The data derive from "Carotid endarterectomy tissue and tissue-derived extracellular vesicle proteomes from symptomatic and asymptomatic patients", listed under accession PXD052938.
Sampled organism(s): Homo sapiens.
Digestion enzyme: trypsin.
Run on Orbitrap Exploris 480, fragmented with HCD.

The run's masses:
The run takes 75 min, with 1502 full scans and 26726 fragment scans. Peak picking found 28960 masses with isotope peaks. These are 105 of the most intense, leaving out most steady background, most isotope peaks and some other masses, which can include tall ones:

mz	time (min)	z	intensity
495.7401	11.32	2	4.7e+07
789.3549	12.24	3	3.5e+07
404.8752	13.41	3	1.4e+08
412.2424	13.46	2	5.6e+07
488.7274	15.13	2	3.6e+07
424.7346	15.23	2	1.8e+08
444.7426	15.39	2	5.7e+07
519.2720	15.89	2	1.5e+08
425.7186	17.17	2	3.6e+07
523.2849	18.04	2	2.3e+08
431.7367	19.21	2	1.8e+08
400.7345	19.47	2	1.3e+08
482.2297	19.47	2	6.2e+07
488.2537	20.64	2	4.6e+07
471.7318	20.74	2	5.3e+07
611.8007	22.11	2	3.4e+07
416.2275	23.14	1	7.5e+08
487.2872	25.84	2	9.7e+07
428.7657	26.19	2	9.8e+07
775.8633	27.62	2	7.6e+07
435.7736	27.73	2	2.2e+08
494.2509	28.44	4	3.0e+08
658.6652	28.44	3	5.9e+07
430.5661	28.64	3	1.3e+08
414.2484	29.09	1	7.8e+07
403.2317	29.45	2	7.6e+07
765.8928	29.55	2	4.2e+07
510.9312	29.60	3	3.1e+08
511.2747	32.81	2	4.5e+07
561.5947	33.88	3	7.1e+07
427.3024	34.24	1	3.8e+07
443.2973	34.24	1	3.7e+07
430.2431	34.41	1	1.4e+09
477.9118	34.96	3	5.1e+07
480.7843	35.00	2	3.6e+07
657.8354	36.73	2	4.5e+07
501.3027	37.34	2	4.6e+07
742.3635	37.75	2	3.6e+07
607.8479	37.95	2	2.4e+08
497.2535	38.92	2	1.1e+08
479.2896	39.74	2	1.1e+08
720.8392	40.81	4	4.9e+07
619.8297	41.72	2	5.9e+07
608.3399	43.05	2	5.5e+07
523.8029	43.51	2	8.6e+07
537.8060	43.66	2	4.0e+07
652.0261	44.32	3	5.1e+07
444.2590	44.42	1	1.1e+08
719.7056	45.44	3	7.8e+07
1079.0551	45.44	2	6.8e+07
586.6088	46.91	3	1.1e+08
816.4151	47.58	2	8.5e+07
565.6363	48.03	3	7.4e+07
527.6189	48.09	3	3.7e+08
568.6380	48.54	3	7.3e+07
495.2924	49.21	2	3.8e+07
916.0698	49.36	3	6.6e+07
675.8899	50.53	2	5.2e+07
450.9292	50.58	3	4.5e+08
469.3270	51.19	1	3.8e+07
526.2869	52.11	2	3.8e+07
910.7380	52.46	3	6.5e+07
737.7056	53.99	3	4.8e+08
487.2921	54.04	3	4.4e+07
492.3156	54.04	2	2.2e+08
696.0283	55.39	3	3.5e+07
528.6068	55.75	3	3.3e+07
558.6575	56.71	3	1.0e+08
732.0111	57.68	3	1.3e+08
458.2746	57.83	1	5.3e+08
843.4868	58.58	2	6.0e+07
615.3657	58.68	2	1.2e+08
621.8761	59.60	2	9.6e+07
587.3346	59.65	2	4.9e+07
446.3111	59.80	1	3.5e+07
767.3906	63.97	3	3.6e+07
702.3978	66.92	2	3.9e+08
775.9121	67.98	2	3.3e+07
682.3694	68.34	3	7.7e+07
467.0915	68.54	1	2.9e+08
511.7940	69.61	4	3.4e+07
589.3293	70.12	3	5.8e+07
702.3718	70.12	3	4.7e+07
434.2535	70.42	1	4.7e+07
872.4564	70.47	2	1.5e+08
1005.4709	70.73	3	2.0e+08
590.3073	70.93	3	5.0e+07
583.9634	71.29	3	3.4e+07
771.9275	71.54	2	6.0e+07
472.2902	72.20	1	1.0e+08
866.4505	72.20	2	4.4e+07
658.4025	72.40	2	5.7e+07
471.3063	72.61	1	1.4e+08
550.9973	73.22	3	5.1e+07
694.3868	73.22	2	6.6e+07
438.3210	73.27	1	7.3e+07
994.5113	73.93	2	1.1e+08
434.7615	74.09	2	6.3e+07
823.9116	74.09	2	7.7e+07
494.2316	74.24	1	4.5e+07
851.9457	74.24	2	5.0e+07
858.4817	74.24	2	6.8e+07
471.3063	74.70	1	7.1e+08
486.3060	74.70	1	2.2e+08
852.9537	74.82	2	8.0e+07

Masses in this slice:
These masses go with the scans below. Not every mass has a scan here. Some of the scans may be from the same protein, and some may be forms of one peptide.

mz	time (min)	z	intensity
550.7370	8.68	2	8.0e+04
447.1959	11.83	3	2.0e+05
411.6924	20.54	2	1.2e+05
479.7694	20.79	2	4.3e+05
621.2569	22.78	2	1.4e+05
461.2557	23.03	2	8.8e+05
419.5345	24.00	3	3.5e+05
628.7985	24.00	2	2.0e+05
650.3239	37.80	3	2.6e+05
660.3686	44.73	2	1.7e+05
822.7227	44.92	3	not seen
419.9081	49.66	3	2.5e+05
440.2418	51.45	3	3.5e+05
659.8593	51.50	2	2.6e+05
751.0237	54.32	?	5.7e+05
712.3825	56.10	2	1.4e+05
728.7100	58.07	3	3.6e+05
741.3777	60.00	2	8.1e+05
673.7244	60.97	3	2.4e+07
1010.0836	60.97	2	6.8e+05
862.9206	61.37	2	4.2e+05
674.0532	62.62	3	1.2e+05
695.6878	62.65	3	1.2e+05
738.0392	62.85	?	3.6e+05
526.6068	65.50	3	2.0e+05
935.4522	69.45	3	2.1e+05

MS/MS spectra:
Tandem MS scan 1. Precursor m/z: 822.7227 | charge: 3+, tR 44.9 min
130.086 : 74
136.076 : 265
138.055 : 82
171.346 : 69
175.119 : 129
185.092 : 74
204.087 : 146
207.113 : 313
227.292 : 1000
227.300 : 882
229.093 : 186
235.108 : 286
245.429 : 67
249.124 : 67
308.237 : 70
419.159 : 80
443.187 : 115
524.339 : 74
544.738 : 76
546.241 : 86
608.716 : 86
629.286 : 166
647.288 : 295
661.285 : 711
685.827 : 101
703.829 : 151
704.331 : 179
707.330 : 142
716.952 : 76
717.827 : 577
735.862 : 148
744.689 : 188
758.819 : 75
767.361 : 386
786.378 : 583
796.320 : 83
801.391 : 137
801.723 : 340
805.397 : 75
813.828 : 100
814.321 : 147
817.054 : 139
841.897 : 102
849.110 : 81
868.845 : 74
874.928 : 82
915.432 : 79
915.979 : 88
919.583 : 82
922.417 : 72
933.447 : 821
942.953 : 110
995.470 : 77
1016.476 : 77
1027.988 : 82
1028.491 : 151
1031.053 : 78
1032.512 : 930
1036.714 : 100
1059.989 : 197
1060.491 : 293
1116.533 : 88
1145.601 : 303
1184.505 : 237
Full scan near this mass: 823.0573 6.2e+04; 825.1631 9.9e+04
Fragment matches: {"175.119": "y1", "786.378": "y6", "933.447": "y7", "1032.512": "y8", "1145.601": "y9", "942.953": "y15(2+)", "1016.476": "y16(2+)", "1059.989": "y17(2+)", "1116.533": "y18(2+)", "744.689": "y18(3+)", "235.108": "b2", "1184.505": "b10", "661.285": "b11(2+)", "717.827": "b12(2+)", "767.361": "b13(2+)", "915.432": "y7-H2O", "1027.988": "y17-CH4SO(2+)", "207.113": "a2", "801.391": "parent-CH4SO(3+)", "817.054": "parent-NH3(3+)", "136.076": "imm Y", "801.723": "parent-CH4SO(3+) 13C", "1028.491": "y17-CH4SO(2+) 13C", "1060.491": "y17(2+) 13C"}
Ranked matches:
  AYISM(+15.99)HSYSQHIVFPYSYTR | 99%
Protein: Carboxypeptidase B2 (CPB2, Q96IY4)

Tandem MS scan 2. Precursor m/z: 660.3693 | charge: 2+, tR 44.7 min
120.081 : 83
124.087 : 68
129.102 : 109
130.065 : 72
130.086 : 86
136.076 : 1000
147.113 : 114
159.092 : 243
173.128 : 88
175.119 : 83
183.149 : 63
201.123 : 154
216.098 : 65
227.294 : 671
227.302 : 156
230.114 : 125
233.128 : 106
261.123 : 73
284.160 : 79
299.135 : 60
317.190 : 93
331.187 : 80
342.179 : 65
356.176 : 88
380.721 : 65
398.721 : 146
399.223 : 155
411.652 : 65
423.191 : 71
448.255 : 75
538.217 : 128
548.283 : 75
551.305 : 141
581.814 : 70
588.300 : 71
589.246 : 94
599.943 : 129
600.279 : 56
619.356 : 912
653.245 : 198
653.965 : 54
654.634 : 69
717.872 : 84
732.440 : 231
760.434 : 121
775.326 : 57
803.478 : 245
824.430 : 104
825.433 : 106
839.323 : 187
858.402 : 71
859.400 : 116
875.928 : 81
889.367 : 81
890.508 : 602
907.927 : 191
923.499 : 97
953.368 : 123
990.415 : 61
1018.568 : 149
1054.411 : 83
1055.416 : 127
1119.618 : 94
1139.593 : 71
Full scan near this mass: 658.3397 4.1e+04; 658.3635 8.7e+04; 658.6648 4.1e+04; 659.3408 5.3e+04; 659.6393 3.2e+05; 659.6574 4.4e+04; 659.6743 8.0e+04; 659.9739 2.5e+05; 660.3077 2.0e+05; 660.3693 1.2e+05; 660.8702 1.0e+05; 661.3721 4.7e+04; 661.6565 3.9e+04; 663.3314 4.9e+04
Fragment matches: {"175.119": "y1", "619.356": "y5", "732.440": "y6", "803.478": "y7", "890.508": "y8", "1018.568": "y9", "1119.618": "y10", "201.123": "b2", "588.300": "b6", "551.305": "y10-H2O(2+)", "284.160": "b3-H2O", "173.128": "a2", "216.098": "int QS", "230.114": "int TQ", "233.128": "int PY-CO", "261.123": "int PY", "136.076": "imm Y"}
Ranked matches:
  ISTQSAIPYALR | 99%
Protein: Fibrinogen gamma chain (FGG, P02679)

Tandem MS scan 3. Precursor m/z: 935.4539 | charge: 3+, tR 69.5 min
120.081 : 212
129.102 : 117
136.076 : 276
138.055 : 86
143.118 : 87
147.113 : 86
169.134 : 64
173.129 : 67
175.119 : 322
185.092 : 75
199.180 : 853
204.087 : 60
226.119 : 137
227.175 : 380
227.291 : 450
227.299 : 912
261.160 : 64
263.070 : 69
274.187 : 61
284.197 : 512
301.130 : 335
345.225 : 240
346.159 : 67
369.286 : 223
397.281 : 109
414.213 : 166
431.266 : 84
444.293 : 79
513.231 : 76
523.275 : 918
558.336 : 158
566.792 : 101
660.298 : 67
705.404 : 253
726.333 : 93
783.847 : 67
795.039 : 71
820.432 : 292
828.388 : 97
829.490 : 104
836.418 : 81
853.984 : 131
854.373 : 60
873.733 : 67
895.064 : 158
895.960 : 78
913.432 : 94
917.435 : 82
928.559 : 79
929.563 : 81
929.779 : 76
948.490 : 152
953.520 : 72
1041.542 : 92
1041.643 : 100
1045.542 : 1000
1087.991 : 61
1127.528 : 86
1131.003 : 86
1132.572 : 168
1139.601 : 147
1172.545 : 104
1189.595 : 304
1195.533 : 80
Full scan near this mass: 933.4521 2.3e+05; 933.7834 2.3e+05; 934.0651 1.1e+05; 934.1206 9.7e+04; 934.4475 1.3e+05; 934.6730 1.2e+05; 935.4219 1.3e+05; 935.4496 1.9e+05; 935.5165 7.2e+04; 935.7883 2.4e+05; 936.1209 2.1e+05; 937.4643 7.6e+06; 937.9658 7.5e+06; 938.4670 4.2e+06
Fragment matches: {"175.119": "y1", "274.187": "y2", "345.225": "y3", "444.293": "y4", "558.336": "y5", "705.404": "y6", "820.432": "y7", "948.490": "y8", "1045.542": "y9", "523.275": "y9(2+)", "1132.572": "y10", "566.792": "y10(2+)", "1189.595": "y11", "726.333": "y13(2+)", "783.847": "y14(2+)", "1131.003": "y20(2+)", "227.175": "b2", "284.197": "b3", "397.281": "b4", "953.520": "b9", "1139.601": "b10", "1195.533": "y21-H2O(2+)", "828.388": "b15-NH3(2+)", "199.180": "a2", "369.286": "a4", "929.779": "parent-NH3(3+)", "185.092": "int SP", "226.119": "int PQ", "261.160": "int IF", "263.070": "int DM(+15.99)", "414.213": "int QWV", "431.266": "int IGIF", "120.081": "imm F"}
Ranked matches:
  IIGIFSGHQWVDM(+15.99)N(+0.98)GSPQDFNVAVR | 98%
Protein: Serine protease 23 (PRSS23, O95084)

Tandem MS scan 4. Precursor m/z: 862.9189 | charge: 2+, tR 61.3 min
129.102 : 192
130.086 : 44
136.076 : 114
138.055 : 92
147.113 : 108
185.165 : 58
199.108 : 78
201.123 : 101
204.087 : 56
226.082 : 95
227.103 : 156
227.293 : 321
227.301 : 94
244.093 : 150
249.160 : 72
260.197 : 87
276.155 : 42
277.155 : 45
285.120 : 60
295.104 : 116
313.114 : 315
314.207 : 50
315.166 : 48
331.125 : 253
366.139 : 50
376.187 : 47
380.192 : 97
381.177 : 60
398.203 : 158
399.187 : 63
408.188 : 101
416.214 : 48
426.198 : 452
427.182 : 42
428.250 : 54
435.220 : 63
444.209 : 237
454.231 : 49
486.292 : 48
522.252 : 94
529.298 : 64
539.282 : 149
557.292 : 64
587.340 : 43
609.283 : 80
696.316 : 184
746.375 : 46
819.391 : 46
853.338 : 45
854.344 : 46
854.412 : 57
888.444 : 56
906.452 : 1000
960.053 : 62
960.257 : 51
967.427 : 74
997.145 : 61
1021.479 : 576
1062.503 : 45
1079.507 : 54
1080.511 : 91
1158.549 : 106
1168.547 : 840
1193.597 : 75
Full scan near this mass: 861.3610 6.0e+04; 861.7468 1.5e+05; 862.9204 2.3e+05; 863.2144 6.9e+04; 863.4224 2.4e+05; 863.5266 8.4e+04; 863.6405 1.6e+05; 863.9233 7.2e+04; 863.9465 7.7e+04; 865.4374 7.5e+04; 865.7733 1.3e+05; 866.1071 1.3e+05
Fragment matches: {"147.113": "y1", "435.220": "y4", "522.252": "y5", "609.283": "y6", "696.316": "y7", "906.452": "y9", "1021.479": "y10", "1168.547": "y11", "244.093": "b2", "331.125": "b3", "444.209": "b4", "557.292": "b5", "819.391": "b7", "129.102": "y1-H2O", "130.086": "y1-NH3", "888.444": "y9-H2O", "226.082": "b2-H2O", "313.114": "b3-H2O", "426.198": "b4-H2O", "427.182": "b4-NH3", "539.282": "b5-H2O", "416.214": "a4", "529.298": "a5", "854.412": "parent-NH3(2+)", "201.123": "int SL", "314.207": "int SLL", "315.166": "int NSL", "376.187": "int LFD", "428.250": "int NSLL"}
Ranked matches:
  ENSLLFDPLSSSSSNK | 99%
Protein: Aminopeptidase N (ANPEP, P15144)

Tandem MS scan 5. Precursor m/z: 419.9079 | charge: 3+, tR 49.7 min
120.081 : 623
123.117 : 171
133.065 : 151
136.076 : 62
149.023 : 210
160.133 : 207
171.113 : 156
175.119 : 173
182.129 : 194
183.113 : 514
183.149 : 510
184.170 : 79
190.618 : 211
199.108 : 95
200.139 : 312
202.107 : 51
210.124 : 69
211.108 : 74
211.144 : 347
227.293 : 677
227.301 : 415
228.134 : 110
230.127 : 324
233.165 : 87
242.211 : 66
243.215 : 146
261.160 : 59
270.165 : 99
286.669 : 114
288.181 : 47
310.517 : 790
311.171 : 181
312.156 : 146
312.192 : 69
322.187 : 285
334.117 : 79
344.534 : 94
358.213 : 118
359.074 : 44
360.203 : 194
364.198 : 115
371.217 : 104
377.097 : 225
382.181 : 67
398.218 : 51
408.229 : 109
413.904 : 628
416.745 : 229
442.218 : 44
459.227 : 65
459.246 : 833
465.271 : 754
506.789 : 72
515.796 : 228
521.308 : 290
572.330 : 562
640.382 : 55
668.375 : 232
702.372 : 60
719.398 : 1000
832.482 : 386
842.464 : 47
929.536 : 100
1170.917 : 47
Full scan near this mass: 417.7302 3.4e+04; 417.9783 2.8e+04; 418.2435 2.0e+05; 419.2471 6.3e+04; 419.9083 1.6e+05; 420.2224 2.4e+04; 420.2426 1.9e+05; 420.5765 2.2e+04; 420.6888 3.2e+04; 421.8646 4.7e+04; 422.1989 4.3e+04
Fragment matches: {"175.119": "y1", "322.187": "y2", "459.246": "y3", "230.127": "y3(2+)", "572.330": "y4", "286.669": "y4(2+)", "719.398": "y5", "360.203": "y5(2+)", "832.482": "y6", "416.745": "y6(2+)", "929.536": "y7", "465.271": "y7(2+)", "310.517": "y7(3+)", "515.796": "y8(2+)", "228.134": "b2", "442.218": "y3-NH3", "702.372": "y5-NH3", "506.789": "y8-H2O(2+)", "210.124": "b2-H2O", "211.108": "b2-NH3", "311.171": "b3-H2O", "312.156": "b3-NH3", "521.308": "b5-H2O", "668.375": "b6-H2O", "200.139": "a2", "413.904": "parent-H2O(3+)", "171.113": "int TP-CO", "183.149": "int PL-CO", "199.108": "int TP", "211.144": "int PL", "233.165": "int LF-CO", "261.160": "int LF", "312.192": "int TPL", "358.213": "int PLF", "398.218": "int FIH", "120.081": "imm F"}
Ranked matches:
  QVTPLFIHFR | 99%
Protein: Aminopeptidase N (ANPEP, P15144)

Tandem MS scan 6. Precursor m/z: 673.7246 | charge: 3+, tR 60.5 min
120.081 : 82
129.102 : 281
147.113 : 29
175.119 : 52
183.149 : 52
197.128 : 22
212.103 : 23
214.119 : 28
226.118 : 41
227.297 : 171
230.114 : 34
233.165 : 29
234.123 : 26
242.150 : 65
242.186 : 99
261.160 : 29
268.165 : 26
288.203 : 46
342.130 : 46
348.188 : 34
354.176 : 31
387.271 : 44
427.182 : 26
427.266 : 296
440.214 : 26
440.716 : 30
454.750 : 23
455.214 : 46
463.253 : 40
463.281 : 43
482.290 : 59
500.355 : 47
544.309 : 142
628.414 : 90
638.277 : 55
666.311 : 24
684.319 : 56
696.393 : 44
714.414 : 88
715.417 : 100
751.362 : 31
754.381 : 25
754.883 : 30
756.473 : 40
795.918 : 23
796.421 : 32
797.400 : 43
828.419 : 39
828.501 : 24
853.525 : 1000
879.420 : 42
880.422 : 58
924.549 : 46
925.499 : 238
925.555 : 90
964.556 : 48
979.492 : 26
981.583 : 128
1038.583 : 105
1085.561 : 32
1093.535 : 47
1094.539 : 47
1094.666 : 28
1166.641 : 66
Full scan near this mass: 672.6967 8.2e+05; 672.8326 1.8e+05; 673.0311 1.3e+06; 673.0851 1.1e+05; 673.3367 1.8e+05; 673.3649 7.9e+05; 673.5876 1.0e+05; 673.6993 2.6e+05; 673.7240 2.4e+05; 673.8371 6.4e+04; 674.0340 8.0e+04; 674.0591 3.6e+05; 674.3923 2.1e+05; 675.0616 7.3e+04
Fragment matches: {"175.119": "y1", "288.203": "y2", "387.271": "y3", "500.355": "y4", "628.414": "y5", "756.473": "y6", "853.525": "y7", "427.266": "y7(2+)", "981.583": "y8", "1094.666": "y9", "242.186": "b2", "696.393": "b6", "925.499": "b8", "463.253": "b8(2+)", "1038.583": "b9", "1166.641": "b10", "964.556": "y8-NH3", "212.103": "int TQ-H2O", "226.118": "int QP", "230.114": "int TQ", "242.150": "int QI", "342.130": "int PED", "354.176": "int QPQ", "455.214": "int PEDI", "684.319": "int PEDITQ"}
Ranked matches:
  LKPEDITQIQPQQLVLR | 99%
Protein: Integrin beta-1 (ITGB1, P05556)
Probable co-eluting peptide: APEEPNIQVNPLGIPVNSK, 3+, precursor 672.70. Ions: y1 147.113, y3 348.188, b4 427.182, y5 544.309, b6 638.277, y7 714.414, b7 751.362, b8 879.420, y9 924.549

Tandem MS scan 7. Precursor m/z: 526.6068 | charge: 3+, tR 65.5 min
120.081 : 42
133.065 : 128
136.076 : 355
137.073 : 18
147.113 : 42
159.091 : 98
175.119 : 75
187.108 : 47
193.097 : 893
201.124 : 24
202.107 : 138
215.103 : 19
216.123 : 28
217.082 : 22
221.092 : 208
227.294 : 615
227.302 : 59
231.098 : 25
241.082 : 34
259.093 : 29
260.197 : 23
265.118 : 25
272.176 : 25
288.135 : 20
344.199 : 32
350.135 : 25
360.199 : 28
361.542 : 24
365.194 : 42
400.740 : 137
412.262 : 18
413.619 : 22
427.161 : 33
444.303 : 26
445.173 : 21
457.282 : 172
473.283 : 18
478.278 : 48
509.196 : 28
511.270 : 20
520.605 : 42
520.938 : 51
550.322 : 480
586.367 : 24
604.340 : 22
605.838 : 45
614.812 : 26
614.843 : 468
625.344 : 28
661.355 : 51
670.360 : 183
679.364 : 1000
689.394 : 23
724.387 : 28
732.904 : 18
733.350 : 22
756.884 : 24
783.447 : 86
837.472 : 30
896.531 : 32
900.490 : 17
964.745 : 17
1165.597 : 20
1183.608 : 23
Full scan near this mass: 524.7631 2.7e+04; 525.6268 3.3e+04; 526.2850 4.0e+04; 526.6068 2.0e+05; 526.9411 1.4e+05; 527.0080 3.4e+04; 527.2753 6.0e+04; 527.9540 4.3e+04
Fragment matches: {"175.119": "y1", "444.303": "y3", "344.199": "y5(2+)", "400.740": "y6(2+)", "457.282": "y7(2+)", "550.322": "y8(2+)", "614.843": "y9(2+)", "679.364": "y10(2+)", "221.092": "b2", "350.135": "b3", "670.360": "y5-NH3", "783.447": "y6-NH3", "896.531": "y7-NH3", "605.838": "y9-H2O(2+)", "193.097": "a2", "520.605": "parent-H2O(3+)", "231.098": "int EE-CO", "241.082": "int EE-H2O", "259.093": "int EE", "427.161": "int EEW-H2O", "445.173": "int EEW", "136.076": "imm Y", "159.091": "imm W", "520.938": "parent-H2O(3+) 13C"}
Ranked matches:
  GYEEWLLNEIRR | 99%
Protein: Alpha-actinin-4 (ACTN4, O43707) (or a close relative)

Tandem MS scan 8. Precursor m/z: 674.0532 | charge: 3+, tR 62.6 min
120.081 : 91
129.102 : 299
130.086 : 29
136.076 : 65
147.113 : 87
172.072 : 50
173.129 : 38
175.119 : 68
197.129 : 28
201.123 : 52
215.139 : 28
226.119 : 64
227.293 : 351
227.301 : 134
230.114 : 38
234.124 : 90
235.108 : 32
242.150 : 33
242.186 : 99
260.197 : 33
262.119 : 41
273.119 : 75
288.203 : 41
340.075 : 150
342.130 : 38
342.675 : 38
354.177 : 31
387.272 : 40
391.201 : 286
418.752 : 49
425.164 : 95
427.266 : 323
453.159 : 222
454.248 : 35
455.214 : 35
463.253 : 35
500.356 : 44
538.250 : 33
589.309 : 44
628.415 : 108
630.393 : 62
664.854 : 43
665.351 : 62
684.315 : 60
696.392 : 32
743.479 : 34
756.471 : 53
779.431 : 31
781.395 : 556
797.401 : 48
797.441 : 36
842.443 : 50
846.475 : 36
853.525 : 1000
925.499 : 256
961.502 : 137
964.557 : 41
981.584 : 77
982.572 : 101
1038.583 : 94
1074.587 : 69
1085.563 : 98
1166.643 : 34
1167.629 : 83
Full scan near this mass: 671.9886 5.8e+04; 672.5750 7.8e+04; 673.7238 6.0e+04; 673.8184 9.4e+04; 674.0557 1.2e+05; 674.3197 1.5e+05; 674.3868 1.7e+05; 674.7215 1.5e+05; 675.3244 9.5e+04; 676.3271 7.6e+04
Compared with scan 6, this peptide measures about 0.99 Da heavier. The peaks in common include that scan's y1, y2, y3, y4, y5, y6, y7 and y7(2+). Moved by the same mass: scan 6's b10 to 1167.629, y8 to 982.572.
Fragment matches: {"175.119": "y1", "288.203": "y2", "387.272": "y3", "500.356": "y4", "628.415": "y5", "756.471": "y6", "853.525": "y7", "427.266": "y7(2+)", "982.572": "y8", "242.186": "b2", "696.392": "b6", "797.441": "b7", "925.499": "b8", "463.253": "b8(2+)", "1038.583": "b9", "1167.629": "b10", "418.752": "y7-NH3(2+)", "779.431": "b7-H2O", "454.248": "b8-H2O(2+)", "342.130": "int PED", "354.177": "int PQQ", "455.214": "int PEDI", "684.315": "int PEDITQ"}
Ranked matches:
  LKPEDITQIQ(+0.98)PQQLVLR | 95%
Protein: Integrin beta-1 (ITGB1, P05556)

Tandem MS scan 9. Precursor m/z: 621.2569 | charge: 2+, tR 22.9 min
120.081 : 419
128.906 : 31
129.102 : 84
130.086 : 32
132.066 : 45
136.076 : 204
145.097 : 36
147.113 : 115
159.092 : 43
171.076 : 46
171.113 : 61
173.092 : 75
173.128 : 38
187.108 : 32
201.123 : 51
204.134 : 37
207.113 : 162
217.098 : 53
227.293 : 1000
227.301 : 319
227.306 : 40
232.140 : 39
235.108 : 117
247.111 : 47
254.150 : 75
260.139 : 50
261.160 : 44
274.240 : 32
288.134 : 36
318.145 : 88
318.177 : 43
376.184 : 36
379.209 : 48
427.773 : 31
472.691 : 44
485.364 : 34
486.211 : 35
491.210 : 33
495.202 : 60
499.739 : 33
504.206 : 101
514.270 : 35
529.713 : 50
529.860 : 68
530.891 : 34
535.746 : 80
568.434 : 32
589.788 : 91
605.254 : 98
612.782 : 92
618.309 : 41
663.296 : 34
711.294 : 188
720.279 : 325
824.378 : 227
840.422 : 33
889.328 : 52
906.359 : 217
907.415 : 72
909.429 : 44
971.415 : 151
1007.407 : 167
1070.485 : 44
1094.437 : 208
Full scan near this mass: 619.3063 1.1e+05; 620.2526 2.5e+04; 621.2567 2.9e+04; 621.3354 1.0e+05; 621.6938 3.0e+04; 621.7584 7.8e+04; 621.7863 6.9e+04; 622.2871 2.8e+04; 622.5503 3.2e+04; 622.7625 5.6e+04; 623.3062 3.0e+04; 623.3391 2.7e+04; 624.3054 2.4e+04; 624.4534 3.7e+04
Fragment matches: {"147.113": "y1", "376.184": "y3", "491.210": "y4", "605.254": "y5", "720.279": "y6", "906.359": "y7", "1007.407": "y8", "504.206": "y8(2+)", "1094.437": "y9", "235.108": "b2", "129.102": "y1-H2O", "130.086": "y1-NH3", "889.328": "y7-NH3", "495.202": "y8-H2O(2+)", "217.098": "b2-H2O", "318.145": "b3-H2O", "207.113": "a2", "120.081": "imm F", "159.092": "imm W"}
Ranked matches:
  FSTWDNDNDK | 99%
Protein: Fibrinogen gamma chain (FGG, P02679)

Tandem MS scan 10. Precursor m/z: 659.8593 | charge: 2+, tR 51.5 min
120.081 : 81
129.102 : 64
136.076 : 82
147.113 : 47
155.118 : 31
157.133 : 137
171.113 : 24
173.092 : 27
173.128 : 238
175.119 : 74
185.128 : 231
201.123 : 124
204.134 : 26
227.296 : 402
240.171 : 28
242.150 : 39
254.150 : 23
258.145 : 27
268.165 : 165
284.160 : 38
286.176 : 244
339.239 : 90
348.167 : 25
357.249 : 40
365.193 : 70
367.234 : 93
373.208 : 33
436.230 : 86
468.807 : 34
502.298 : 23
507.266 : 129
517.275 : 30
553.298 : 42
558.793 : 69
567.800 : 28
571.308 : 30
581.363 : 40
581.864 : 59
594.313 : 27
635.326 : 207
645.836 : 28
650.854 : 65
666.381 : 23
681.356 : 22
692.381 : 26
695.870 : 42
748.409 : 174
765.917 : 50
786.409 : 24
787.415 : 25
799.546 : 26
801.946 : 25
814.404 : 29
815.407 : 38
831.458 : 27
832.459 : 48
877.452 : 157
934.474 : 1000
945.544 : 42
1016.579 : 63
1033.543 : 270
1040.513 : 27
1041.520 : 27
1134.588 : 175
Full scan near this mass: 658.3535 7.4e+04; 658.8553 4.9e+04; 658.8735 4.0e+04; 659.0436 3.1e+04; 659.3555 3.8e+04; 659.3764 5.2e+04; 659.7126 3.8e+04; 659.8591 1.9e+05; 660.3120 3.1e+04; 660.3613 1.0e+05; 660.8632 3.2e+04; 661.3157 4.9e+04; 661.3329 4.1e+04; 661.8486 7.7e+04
Fragment matches: {"175.119": "y1", "365.193": "y2", "436.230": "y3", "507.266": "y4", "635.326": "y5", "748.409": "y6", "877.452": "y7", "934.474": "y8", "1033.543": "y9", "517.275": "y9(2+)", "1134.588": "y10", "567.800": "y10(2+)", "185.128": "b2", "286.176": "b3", "571.308": "b6", "348.167": "y2-NH3", "558.793": "y10-H2O(2+)", "594.313": "y11-H2O(2+)", "268.165": "b3-H2O", "367.234": "b4-H2O", "553.298": "b6-H2O", "666.381": "b7-H2O", "157.133": "a2", "650.854": "parent-H2O(2+)", "173.092": "int AT", "173.128": "int TV-CO", "201.123": "int TV", "242.150": "int LQ", "258.145": "int TVG"}
Ranked matches:
  LATVGELQAAW(+3.99)R | 90%
Protein: Versican core protein (VCAN, P13611)

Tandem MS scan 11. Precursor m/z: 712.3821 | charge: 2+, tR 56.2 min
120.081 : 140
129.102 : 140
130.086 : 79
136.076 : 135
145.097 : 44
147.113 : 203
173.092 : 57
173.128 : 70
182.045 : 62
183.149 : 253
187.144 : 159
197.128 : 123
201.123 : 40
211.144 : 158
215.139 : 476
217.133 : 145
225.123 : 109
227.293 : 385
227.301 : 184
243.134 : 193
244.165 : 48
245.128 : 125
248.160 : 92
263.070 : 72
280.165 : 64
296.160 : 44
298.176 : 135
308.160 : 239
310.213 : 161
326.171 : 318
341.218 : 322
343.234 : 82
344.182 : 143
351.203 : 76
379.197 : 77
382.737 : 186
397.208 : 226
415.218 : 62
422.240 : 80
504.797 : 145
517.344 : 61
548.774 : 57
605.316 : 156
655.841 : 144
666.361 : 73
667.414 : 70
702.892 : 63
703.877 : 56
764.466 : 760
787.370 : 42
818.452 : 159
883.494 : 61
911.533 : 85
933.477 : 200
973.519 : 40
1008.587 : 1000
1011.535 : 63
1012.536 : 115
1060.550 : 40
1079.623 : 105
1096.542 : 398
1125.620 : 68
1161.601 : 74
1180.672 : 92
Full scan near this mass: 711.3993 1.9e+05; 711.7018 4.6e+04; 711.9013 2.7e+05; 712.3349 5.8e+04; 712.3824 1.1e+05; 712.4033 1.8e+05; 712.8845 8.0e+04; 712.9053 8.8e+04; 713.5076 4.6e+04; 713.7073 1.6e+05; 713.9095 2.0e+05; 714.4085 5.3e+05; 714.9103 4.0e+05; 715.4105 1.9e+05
Fragment matches: {"147.113": "y1", "248.160": "y2", "517.344": "y4", "818.452": "y6", "933.477": "y7", "1096.542": "y8", "548.774": "y8(2+)", "605.316": "y9(2+)", "655.841": "y10(2+)", "215.139": "b2", "129.102": "y1-H2O", "130.086": "y1-NH3", "343.234": "y3-H2O", "197.128": "b2-H2O", "310.213": "b3-H2O", "187.144": "a2", "136.076": "imm Y"}
Ranked matches:
  LTIYDWDRLTK | 99%
Protein: Myoferlin (MYOF, Q9NZM1)

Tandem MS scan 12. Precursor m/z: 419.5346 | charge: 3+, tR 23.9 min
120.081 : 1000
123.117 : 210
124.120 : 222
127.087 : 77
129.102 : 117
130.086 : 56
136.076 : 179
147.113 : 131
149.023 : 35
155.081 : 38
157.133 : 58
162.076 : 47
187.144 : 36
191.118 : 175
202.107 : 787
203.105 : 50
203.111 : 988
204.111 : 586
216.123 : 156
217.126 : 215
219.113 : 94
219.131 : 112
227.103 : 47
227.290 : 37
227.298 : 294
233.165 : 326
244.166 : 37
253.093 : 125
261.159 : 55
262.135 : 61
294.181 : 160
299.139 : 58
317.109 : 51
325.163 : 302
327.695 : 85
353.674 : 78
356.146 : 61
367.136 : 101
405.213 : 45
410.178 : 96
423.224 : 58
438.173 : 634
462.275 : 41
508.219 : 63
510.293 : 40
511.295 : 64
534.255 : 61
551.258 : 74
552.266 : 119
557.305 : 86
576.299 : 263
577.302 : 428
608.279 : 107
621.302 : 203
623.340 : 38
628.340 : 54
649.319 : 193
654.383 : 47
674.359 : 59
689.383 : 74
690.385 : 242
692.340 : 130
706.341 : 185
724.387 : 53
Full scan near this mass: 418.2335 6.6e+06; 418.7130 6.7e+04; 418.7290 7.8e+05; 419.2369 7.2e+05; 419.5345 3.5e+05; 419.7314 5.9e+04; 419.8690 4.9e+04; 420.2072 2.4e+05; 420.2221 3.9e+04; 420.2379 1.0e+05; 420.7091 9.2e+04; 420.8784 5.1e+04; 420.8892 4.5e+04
Fragment matches: {"147.113": "y1", "294.181": "y2", "423.224": "y3", "552.266": "y4", "649.319": "y5", "325.163": "y5(2+)", "706.341": "y6", "353.674": "y6(2+)", "253.093": "b2", "367.136": "b4", "438.173": "b5", "551.258": "b6", "608.279": "b7", "129.102": "y1-H2O", "130.086": "y1-NH3", "405.213": "y3-H2O", "203.111": "y3-H2O(2+)", "534.255": "y4-H2O", "410.178": "a5", "127.087": "int GP-CO", "155.081": "int GP", "227.103": "int PE", "356.146": "int PEE", "120.081": "imm F"}
Ranked matches:
  DHGGALGPEEFK | 99%
Protein: Alpha-actinin-4 (ACTN4, O43707)

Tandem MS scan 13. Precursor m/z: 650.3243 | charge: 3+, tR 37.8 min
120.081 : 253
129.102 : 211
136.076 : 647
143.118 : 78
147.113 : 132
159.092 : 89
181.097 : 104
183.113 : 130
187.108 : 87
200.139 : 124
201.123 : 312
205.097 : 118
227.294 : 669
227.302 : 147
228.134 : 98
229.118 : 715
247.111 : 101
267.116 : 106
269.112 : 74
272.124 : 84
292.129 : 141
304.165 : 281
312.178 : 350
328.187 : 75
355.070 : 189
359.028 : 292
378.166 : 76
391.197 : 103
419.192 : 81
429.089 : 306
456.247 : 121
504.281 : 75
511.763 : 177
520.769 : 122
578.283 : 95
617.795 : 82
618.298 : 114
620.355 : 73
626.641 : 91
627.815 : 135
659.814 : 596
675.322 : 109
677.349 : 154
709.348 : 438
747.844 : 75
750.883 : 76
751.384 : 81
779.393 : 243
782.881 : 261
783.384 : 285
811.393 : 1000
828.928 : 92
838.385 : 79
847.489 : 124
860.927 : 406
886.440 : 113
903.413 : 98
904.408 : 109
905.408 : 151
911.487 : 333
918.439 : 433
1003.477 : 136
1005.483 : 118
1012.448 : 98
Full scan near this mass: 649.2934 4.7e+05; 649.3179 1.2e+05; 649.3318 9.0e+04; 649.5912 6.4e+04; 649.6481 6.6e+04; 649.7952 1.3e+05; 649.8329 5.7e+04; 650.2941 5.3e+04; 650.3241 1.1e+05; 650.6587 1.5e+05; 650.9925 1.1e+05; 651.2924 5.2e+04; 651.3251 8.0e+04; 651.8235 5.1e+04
Fragment matches: {"147.113": "y1", "620.355": "y5", "911.487": "y8", "456.247": "y8(2+)", "520.769": "y9(2+)", "578.283": "y10(2+)", "659.814": "y11(2+)", "709.348": "y12(2+)", "782.881": "y13(2+)", "811.393": "y14(2+)", "860.927": "y15(2+)", "918.439": "y16(2+)", "229.118": "b2", "328.187": "b3", "129.102": "y1-H2O", "847.489": "y8-CH4SO", "511.763": "y9-H2O(2+)", "627.815": "y11-CH4SO(2+)", "677.349": "y12-CH4SO(2+)", "750.883": "y13-CH4SO(2+)", "779.393": "y14-CH4SO(2+)", "828.928": "y15-CH4SO(2+)", "886.440": "y16-CH4SO(2+)", "201.123": "a2", "205.097": "int GF", "247.111": "int VM(+15.99)", "272.124": "int DVG", "304.165": "int VGF", "378.166": "int VYD", "419.192": "int DVGF", "120.081": "imm F", "136.076": "imm Y", "751.384": "y13-CH4SO(2+) 13C", "783.384": "y13(2+) 13C"}
Ranked matches:
  IDVGFVYDEPGHAVM(+15.99)RK | 99%
Protein: Myoferlin (MYOF, Q9NZM1)

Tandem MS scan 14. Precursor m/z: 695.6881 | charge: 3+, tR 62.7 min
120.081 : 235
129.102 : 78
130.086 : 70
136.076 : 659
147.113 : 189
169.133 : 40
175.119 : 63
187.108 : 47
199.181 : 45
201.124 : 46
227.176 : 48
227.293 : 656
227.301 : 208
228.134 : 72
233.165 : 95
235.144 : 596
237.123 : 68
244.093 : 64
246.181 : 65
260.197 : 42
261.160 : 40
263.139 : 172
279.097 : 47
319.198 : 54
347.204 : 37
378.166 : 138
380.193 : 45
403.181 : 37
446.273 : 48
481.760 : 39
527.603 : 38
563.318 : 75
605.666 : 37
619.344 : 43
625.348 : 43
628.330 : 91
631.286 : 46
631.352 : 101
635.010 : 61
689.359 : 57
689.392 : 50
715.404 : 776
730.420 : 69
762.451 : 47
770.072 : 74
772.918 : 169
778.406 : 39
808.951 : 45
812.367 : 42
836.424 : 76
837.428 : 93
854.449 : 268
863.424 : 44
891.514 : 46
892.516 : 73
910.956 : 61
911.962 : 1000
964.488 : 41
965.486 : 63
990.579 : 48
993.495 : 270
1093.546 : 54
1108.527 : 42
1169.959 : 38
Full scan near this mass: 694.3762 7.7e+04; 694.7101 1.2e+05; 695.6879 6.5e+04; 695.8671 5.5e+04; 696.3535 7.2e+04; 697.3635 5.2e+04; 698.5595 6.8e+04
Fragment matches: {"147.113": "y1", "246.181": "y2", "715.404": "y14(2+)", "772.918": "y15(2+)", "854.449": "y16(2+)", "911.962": "y17(2+)", "993.495": "y18(2+)", "263.139": "b2", "378.166": "b3", "129.102": "y1-H2O", "130.086": "y1-NH3", "235.144": "a2", "187.108": "int SV", "201.124": "int SL", "279.097": "int YD", "136.076": "imm Y"}
Ranked matches:
  VYDYDPSSLRDALSASVVK | 90%
Protein: Secreted phosphoprotein 24 (SPP2, Q13103)

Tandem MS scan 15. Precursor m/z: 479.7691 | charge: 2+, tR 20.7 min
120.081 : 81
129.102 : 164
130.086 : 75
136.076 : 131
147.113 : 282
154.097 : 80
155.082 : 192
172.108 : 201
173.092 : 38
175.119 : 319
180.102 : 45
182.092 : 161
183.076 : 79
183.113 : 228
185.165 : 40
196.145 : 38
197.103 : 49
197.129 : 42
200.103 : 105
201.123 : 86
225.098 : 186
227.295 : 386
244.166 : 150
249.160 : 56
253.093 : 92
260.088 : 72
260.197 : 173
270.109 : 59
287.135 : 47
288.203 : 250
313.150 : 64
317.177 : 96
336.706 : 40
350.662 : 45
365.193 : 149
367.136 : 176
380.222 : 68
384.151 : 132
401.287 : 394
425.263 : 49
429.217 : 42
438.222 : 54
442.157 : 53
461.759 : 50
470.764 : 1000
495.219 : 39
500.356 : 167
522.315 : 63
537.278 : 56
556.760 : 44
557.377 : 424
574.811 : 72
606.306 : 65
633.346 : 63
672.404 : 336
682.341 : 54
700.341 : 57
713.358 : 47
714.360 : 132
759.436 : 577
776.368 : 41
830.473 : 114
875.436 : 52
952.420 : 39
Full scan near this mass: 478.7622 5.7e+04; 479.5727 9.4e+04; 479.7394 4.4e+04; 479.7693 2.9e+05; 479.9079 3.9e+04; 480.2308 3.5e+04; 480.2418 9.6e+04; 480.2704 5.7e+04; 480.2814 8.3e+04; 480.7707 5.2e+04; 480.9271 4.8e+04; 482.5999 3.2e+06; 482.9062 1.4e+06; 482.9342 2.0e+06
Fragment matches: {"175.119": "y1", "288.203": "y2", "401.287": "y3", "500.356": "y4", "557.377": "y5", "672.404": "y6", "336.706": "y6(2+)", "759.436": "y7", "380.222": "y7(2+)", "830.473": "y8", "200.103": "b2", "287.135": "b3", "182.092": "b2-H2O", "183.076": "b2-NH3", "270.109": "b3-NH3", "384.151": "b4-H2O", "442.157": "b5-NH3", "172.108": "a2", "470.764": "parent-H2O(2+)", "260.088": "int SN(+0.98)G"}
Ranked matches:
  QASN(+0.98)GVLIR | 99%
Protein: Aminopeptidase N (ANPEP, P15144)

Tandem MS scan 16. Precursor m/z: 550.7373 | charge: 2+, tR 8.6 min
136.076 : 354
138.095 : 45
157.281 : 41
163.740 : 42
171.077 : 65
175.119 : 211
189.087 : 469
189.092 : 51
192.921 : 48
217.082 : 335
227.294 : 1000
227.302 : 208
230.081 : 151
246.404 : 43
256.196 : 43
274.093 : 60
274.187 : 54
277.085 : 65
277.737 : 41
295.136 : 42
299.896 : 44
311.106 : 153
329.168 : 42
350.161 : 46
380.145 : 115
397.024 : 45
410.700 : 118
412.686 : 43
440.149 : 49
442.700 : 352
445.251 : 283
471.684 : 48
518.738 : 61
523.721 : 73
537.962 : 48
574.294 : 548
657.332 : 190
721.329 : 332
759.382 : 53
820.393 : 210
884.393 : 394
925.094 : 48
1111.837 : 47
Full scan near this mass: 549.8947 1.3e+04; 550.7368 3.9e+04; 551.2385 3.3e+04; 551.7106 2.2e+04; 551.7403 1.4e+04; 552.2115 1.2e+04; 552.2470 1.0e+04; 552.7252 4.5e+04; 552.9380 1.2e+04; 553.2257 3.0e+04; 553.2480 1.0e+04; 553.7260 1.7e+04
Fragment matches: {"175.119": "y1", "274.187": "y2", "445.251": "y4", "574.294": "y5", "721.329": "y6", "884.393": "y7", "442.700": "y7(2+)", "217.082": "b2", "380.145": "b3", "657.332": "y6-CH4SO", "820.393": "y7-CH4SO", "410.700": "y7-CH4SO(2+)", "189.087": "a2", "518.738": "parent-CH4SO(2+)", "277.085": "int M(+15.99)E", "311.106": "int YM(+15.99)", "440.149": "int EYM(+15.99)", "136.076": "imm Y"}
Ranked matches:
  SEYM(+15.99)EGNVR | 99%
Protein: Aminopeptidase N (ANPEP, P15144)

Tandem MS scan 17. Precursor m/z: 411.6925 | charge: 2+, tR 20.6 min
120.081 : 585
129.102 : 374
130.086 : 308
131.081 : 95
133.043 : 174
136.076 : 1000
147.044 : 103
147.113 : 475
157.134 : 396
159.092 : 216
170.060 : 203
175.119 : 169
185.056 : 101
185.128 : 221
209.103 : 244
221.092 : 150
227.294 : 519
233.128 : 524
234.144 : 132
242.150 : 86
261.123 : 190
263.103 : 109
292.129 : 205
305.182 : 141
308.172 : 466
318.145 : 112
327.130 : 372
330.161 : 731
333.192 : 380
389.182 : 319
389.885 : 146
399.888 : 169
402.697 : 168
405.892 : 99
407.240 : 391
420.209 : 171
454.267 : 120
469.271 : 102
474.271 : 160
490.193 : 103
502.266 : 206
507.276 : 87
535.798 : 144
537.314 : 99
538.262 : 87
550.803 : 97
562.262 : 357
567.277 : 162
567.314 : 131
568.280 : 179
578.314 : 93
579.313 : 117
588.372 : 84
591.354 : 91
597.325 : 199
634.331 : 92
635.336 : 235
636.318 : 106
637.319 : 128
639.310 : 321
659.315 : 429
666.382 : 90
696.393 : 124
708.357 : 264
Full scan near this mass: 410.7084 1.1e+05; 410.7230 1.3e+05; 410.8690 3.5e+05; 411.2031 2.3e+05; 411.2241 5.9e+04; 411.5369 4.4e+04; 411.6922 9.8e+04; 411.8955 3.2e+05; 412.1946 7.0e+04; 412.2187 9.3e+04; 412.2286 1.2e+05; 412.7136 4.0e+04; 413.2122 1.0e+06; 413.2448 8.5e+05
Fragment matches: {"147.113": "y1", "333.192": "y2", "562.262": "y5", "659.315": "y6", "330.161": "y6(2+)", "261.123": "b2", "318.145": "b3", "490.193": "b5", "129.102": "y1-H2O", "130.086": "y1-NH3", "233.128": "a2", "327.130": "int PGGD", "136.076": "imm Y", "159.092": "imm W"}
Ranked matches:
  YPGGDWK | 95%
Protein: Myoferlin (MYOF, Q9NZM1)

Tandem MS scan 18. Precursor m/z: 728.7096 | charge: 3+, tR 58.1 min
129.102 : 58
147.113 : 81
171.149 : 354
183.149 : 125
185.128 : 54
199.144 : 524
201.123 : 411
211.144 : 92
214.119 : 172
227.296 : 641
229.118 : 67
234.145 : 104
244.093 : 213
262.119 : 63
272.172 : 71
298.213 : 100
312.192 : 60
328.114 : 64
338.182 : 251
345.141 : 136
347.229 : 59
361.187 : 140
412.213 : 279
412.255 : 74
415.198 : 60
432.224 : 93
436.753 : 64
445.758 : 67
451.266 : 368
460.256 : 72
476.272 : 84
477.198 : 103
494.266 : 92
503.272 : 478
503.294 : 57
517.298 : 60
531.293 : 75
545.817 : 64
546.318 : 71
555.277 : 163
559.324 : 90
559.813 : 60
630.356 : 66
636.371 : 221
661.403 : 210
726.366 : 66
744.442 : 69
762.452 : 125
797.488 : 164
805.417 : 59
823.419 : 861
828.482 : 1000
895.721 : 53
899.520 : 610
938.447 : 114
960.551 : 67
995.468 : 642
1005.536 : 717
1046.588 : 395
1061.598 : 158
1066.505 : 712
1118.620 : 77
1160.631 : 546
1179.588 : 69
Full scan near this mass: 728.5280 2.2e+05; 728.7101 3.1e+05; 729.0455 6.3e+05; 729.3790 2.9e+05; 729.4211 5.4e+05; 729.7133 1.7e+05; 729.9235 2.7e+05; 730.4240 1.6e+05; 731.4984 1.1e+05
Fragment matches: {"147.113": "y1", "234.145": "y2", "347.229": "y3", "476.272": "y4", "726.366": "y6", "823.419": "y7", "412.213": "y7(2+)", "938.447": "y8", "995.468": "y9", "1066.505": "y10", "1179.588": "y11", "201.123": "b2", "338.182": "b3", "451.266": "b4", "661.403": "b6", "762.452": "b7", "445.758": "b8(2+)", "1005.536": "b9", "503.272": "b9(2+)", "1118.620": "b10", "559.813": "b10(2+)", "129.102": "y1-H2O", "744.442": "b7-H2O", "436.753": "b8-H2O(2+)", "494.266": "b9-H2O(2+)", "183.149": "int IP-CO", "185.128": "int IA", "211.144": "int IP", "229.118": "int DI", "244.093": "int QD", "312.192": "int PLT", "345.141": "int TQD", "477.198": "int PSYE", "555.277": "int PLTQD"}
Ranked matches:
  SLHIPLTQDIAGDPSYEISK | 99%
Protein: Protocadherin-7 (PCDH7, O60245)
Probable co-eluting peptide: VVVNFAPTIQEIK, 2+, precursor 729.42. Ions: b2 199.144, b3 298.213, b4 412.255, y4 517.298, b5 559.324, b6 630.356, y7 828.482, y8 899.520, y9 1046.588, y10 1160.631

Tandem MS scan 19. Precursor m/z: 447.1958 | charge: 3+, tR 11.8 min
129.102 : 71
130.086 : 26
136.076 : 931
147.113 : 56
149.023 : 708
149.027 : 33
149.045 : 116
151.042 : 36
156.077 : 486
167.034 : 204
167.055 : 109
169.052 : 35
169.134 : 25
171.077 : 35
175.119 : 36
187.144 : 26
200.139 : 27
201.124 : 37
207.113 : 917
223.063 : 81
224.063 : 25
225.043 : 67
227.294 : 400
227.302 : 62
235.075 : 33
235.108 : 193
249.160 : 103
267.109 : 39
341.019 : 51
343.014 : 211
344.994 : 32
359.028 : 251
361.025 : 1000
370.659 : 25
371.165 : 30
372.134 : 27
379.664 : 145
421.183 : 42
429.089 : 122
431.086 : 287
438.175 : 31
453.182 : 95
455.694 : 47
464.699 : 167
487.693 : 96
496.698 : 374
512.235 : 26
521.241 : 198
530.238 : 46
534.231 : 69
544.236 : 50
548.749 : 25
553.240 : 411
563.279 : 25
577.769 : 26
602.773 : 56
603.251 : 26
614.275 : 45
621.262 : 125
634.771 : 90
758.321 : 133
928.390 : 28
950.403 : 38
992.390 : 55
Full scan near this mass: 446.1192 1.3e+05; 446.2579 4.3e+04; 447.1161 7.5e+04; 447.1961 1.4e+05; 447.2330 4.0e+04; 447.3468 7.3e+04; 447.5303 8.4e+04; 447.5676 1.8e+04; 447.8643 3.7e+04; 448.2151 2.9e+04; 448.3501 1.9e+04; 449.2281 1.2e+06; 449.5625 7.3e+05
Compared with scan 1, this peptide measures about 1126.58 Da lighter. Shared peaks include scan 1's b2. Moved by the same mass, divided by the ion's charge: that scan's y15(2+) to 379.664 (y6(2+) here), y16(2+) to 453.182 (y7(2+) here), y17(2+) to 496.698 (y8(2+) here), y18(2+) to 553.240 (y9(2+) here).
Fragment matches: {"156.077": "y1", "371.165": "y3", "534.231": "y4", "621.262": "y5", "758.321": "y6", "379.664": "y6(2+)", "453.182": "y7(2+)", "992.390": "y8", "496.698": "y8(2+)", "553.240": "y9(2+)", "634.771": "y10(2+)", "235.108": "b2", "267.109": "y2-NH3", "603.251": "y5-H2O", "370.659": "y6-H2O(2+)", "421.183": "y7-CH4SO(2+)", "928.390": "y8-CH4SO", "464.699": "y8-CH4SO(2+)", "487.693": "y8-H2O(2+)", "521.241": "y9-CH4SO(2+)", "544.236": "y9-H2O(2+)", "602.773": "y10-CH4SO(2+)", "207.113": "a2", "201.124": "int IS", "235.075": "int SM(+15.99)", "372.134": "int SM(+15.99)H", "136.076": "imm Y"}
Ranked matches:
  AYISM(+15.99)HSYSQH | 99%
Protein: Carboxypeptidase B2 (CPB2, Q96IY4)

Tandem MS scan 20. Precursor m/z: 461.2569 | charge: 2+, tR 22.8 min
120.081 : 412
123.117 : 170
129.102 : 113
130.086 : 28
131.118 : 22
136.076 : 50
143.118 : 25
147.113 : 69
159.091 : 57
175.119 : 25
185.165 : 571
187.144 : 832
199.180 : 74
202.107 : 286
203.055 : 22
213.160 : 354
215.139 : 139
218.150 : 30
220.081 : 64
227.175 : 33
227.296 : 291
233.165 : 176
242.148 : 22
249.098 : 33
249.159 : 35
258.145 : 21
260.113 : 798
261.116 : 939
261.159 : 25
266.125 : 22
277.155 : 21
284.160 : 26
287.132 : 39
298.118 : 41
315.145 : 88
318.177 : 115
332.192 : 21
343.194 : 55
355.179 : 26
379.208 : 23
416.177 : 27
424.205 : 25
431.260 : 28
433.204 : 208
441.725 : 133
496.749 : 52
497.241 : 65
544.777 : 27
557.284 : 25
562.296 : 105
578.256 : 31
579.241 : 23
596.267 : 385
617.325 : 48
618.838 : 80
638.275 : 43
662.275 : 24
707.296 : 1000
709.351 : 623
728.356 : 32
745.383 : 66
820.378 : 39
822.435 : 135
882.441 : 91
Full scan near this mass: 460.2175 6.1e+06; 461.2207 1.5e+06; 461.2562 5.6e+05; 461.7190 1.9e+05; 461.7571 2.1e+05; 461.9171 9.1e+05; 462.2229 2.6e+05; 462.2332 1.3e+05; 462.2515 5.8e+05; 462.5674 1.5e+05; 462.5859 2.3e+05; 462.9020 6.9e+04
Fragment matches: nothing assigned
Ranked matches: no confident match

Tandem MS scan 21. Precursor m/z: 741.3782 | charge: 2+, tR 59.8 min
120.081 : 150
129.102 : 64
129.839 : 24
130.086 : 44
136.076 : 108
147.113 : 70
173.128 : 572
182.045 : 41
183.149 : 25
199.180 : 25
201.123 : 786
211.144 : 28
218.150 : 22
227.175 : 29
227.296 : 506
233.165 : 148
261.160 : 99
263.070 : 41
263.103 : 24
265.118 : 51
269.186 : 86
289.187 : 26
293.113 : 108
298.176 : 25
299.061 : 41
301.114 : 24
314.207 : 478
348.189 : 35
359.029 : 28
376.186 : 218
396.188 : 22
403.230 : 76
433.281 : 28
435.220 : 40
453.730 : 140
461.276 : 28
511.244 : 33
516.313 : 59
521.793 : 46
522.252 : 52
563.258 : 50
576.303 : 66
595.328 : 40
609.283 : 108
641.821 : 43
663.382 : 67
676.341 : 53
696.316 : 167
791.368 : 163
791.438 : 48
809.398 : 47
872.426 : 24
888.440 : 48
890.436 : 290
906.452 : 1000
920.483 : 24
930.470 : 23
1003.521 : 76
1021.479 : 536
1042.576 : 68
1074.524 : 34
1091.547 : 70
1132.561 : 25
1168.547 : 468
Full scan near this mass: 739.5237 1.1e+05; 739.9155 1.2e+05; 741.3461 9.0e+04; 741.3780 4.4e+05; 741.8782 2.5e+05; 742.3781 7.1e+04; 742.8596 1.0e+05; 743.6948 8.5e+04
Against scan 4, the neutral mass is about 243.08 Da lighter. Recurring here: that scan's y1, y4, y5, y6, y7, y9, y10 and y11. Shifted by that mass: that scan's b4 to 201.123 (b2 here), b5 to 314.207 (b3 here), b7 to 576.303 (b5 here).
Fragment matches: {"147.113": "y1", "348.189": "y3", "435.220": "y4", "522.252": "y5", "609.283": "y6", "696.316": "y7", "809.398": "y8", "906.452": "y9", "453.730": "y9(2+)", "1021.479": "y10", "511.244": "y10(2+)", "1168.547": "y11", "201.123": "b2", "314.207": "b3", "461.276": "b4", "576.303": "b5", "129.102": "y1-H2O", "130.086": "y1-NH3", "888.440": "y9-H2O", "173.128": "a2", "433.281": "a4", "183.149": "int PL-CO", "199.180": "int LL-CO", "211.144": "int PL", "227.175": "int LL", "233.165": "int LF-CO", "261.160": "int LF", "263.103": "int FD", "298.176": "int PLS", "376.186": "int LFD", "120.081": "imm F"}
Ranked matches:
  SLLFDPLSSSSSNK | 99%
Protein: Aminopeptidase N (ANPEP, P15144)

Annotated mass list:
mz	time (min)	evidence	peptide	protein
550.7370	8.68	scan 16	SEYM(+15.99)EGNVR	ANPEP
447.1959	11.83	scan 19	AYISM(+15.99)HSYSQH	CPB2
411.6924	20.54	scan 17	YPGGDWK	MYOF
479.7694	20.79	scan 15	QASN(+0.98)GVLIR	ANPEP
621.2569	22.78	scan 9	FSTWDNDNDK	FGG
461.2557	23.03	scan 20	unknown	-
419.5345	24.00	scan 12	DHGGALGPEEFK	ACTN4
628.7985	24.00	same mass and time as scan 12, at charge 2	DHGGALGPEEFK	ACTN4
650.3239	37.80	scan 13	IDVGFVYDEPGHAVM(+15.99)RK	MYOF
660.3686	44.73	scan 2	ISTQSAIPYALR	FGG
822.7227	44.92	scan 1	AYISM(+15.99)HSYSQHIVFPYSYTR	CPB2
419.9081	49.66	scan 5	QVTPLFIHFR	ANPEP
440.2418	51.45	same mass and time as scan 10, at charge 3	LATVGELQAAW(+3.99)R	VCAN
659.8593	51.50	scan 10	LATVGELQAAW(+3.99)R	VCAN
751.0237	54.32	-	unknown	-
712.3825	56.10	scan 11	LTIYDWDRLTK	MYOF
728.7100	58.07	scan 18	SLHIPLTQDIAGDPSYEISK	PCDH7
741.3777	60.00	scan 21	SLLFDPLSSSSSNK	ANPEP
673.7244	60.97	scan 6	LKPEDITQIQPQQLVLR	ITGB1
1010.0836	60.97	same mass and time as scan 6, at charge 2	LKPEDITQIQPQQLVLR	ITGB1
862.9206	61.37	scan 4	ENSLLFDPLSSSSSNK	ANPEP
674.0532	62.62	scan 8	LKPEDITQIQ(+0.98)PQQLVLR	ITGB1
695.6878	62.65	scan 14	VYDYDPSSLRDALSASVVK	SPP2
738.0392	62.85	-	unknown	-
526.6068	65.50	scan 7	GYEEWLLNEIRR	ACTN4 (or a close relative)
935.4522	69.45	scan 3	IIGIFSGHQWVDM(+15.99)N(+0.98)GSPQDFNVAVR	PRSS23

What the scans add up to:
- Scans 1 and 19: 2 peptides of Carboxypeptidase B2 (CPB2, Q96IY4). These scans cover residues 305-324 of its 423 residues.
- Scans 2 and 9: 2 peptides of Fibrinogen gamma chain (FGG, P02679). These scans cover residues 262-273 and 338-347 of its 453 residues.
- Scans 4, 5, 15, 16 and 21: 5 peptides of Aminopeptidase N (ANPEP, P15144). These scans cover residues 196-204, 293-301, 364-379 and 725-734 of its 967 residues.
- Scans 7 and 12: 2 peptides of Alpha-actinin-4 (ACTN4, O43707). These scans cover residues 396-407 and 780-791 of its 911 residues. 1 of the peptides could also come from a close relative.
- Scans 11, 13 and 17: 3 peptides of Myoferlin (MYOF, Q9NZM1). These scans cover residues 282-298, 440-450 and 941-947 of its 2061 residues.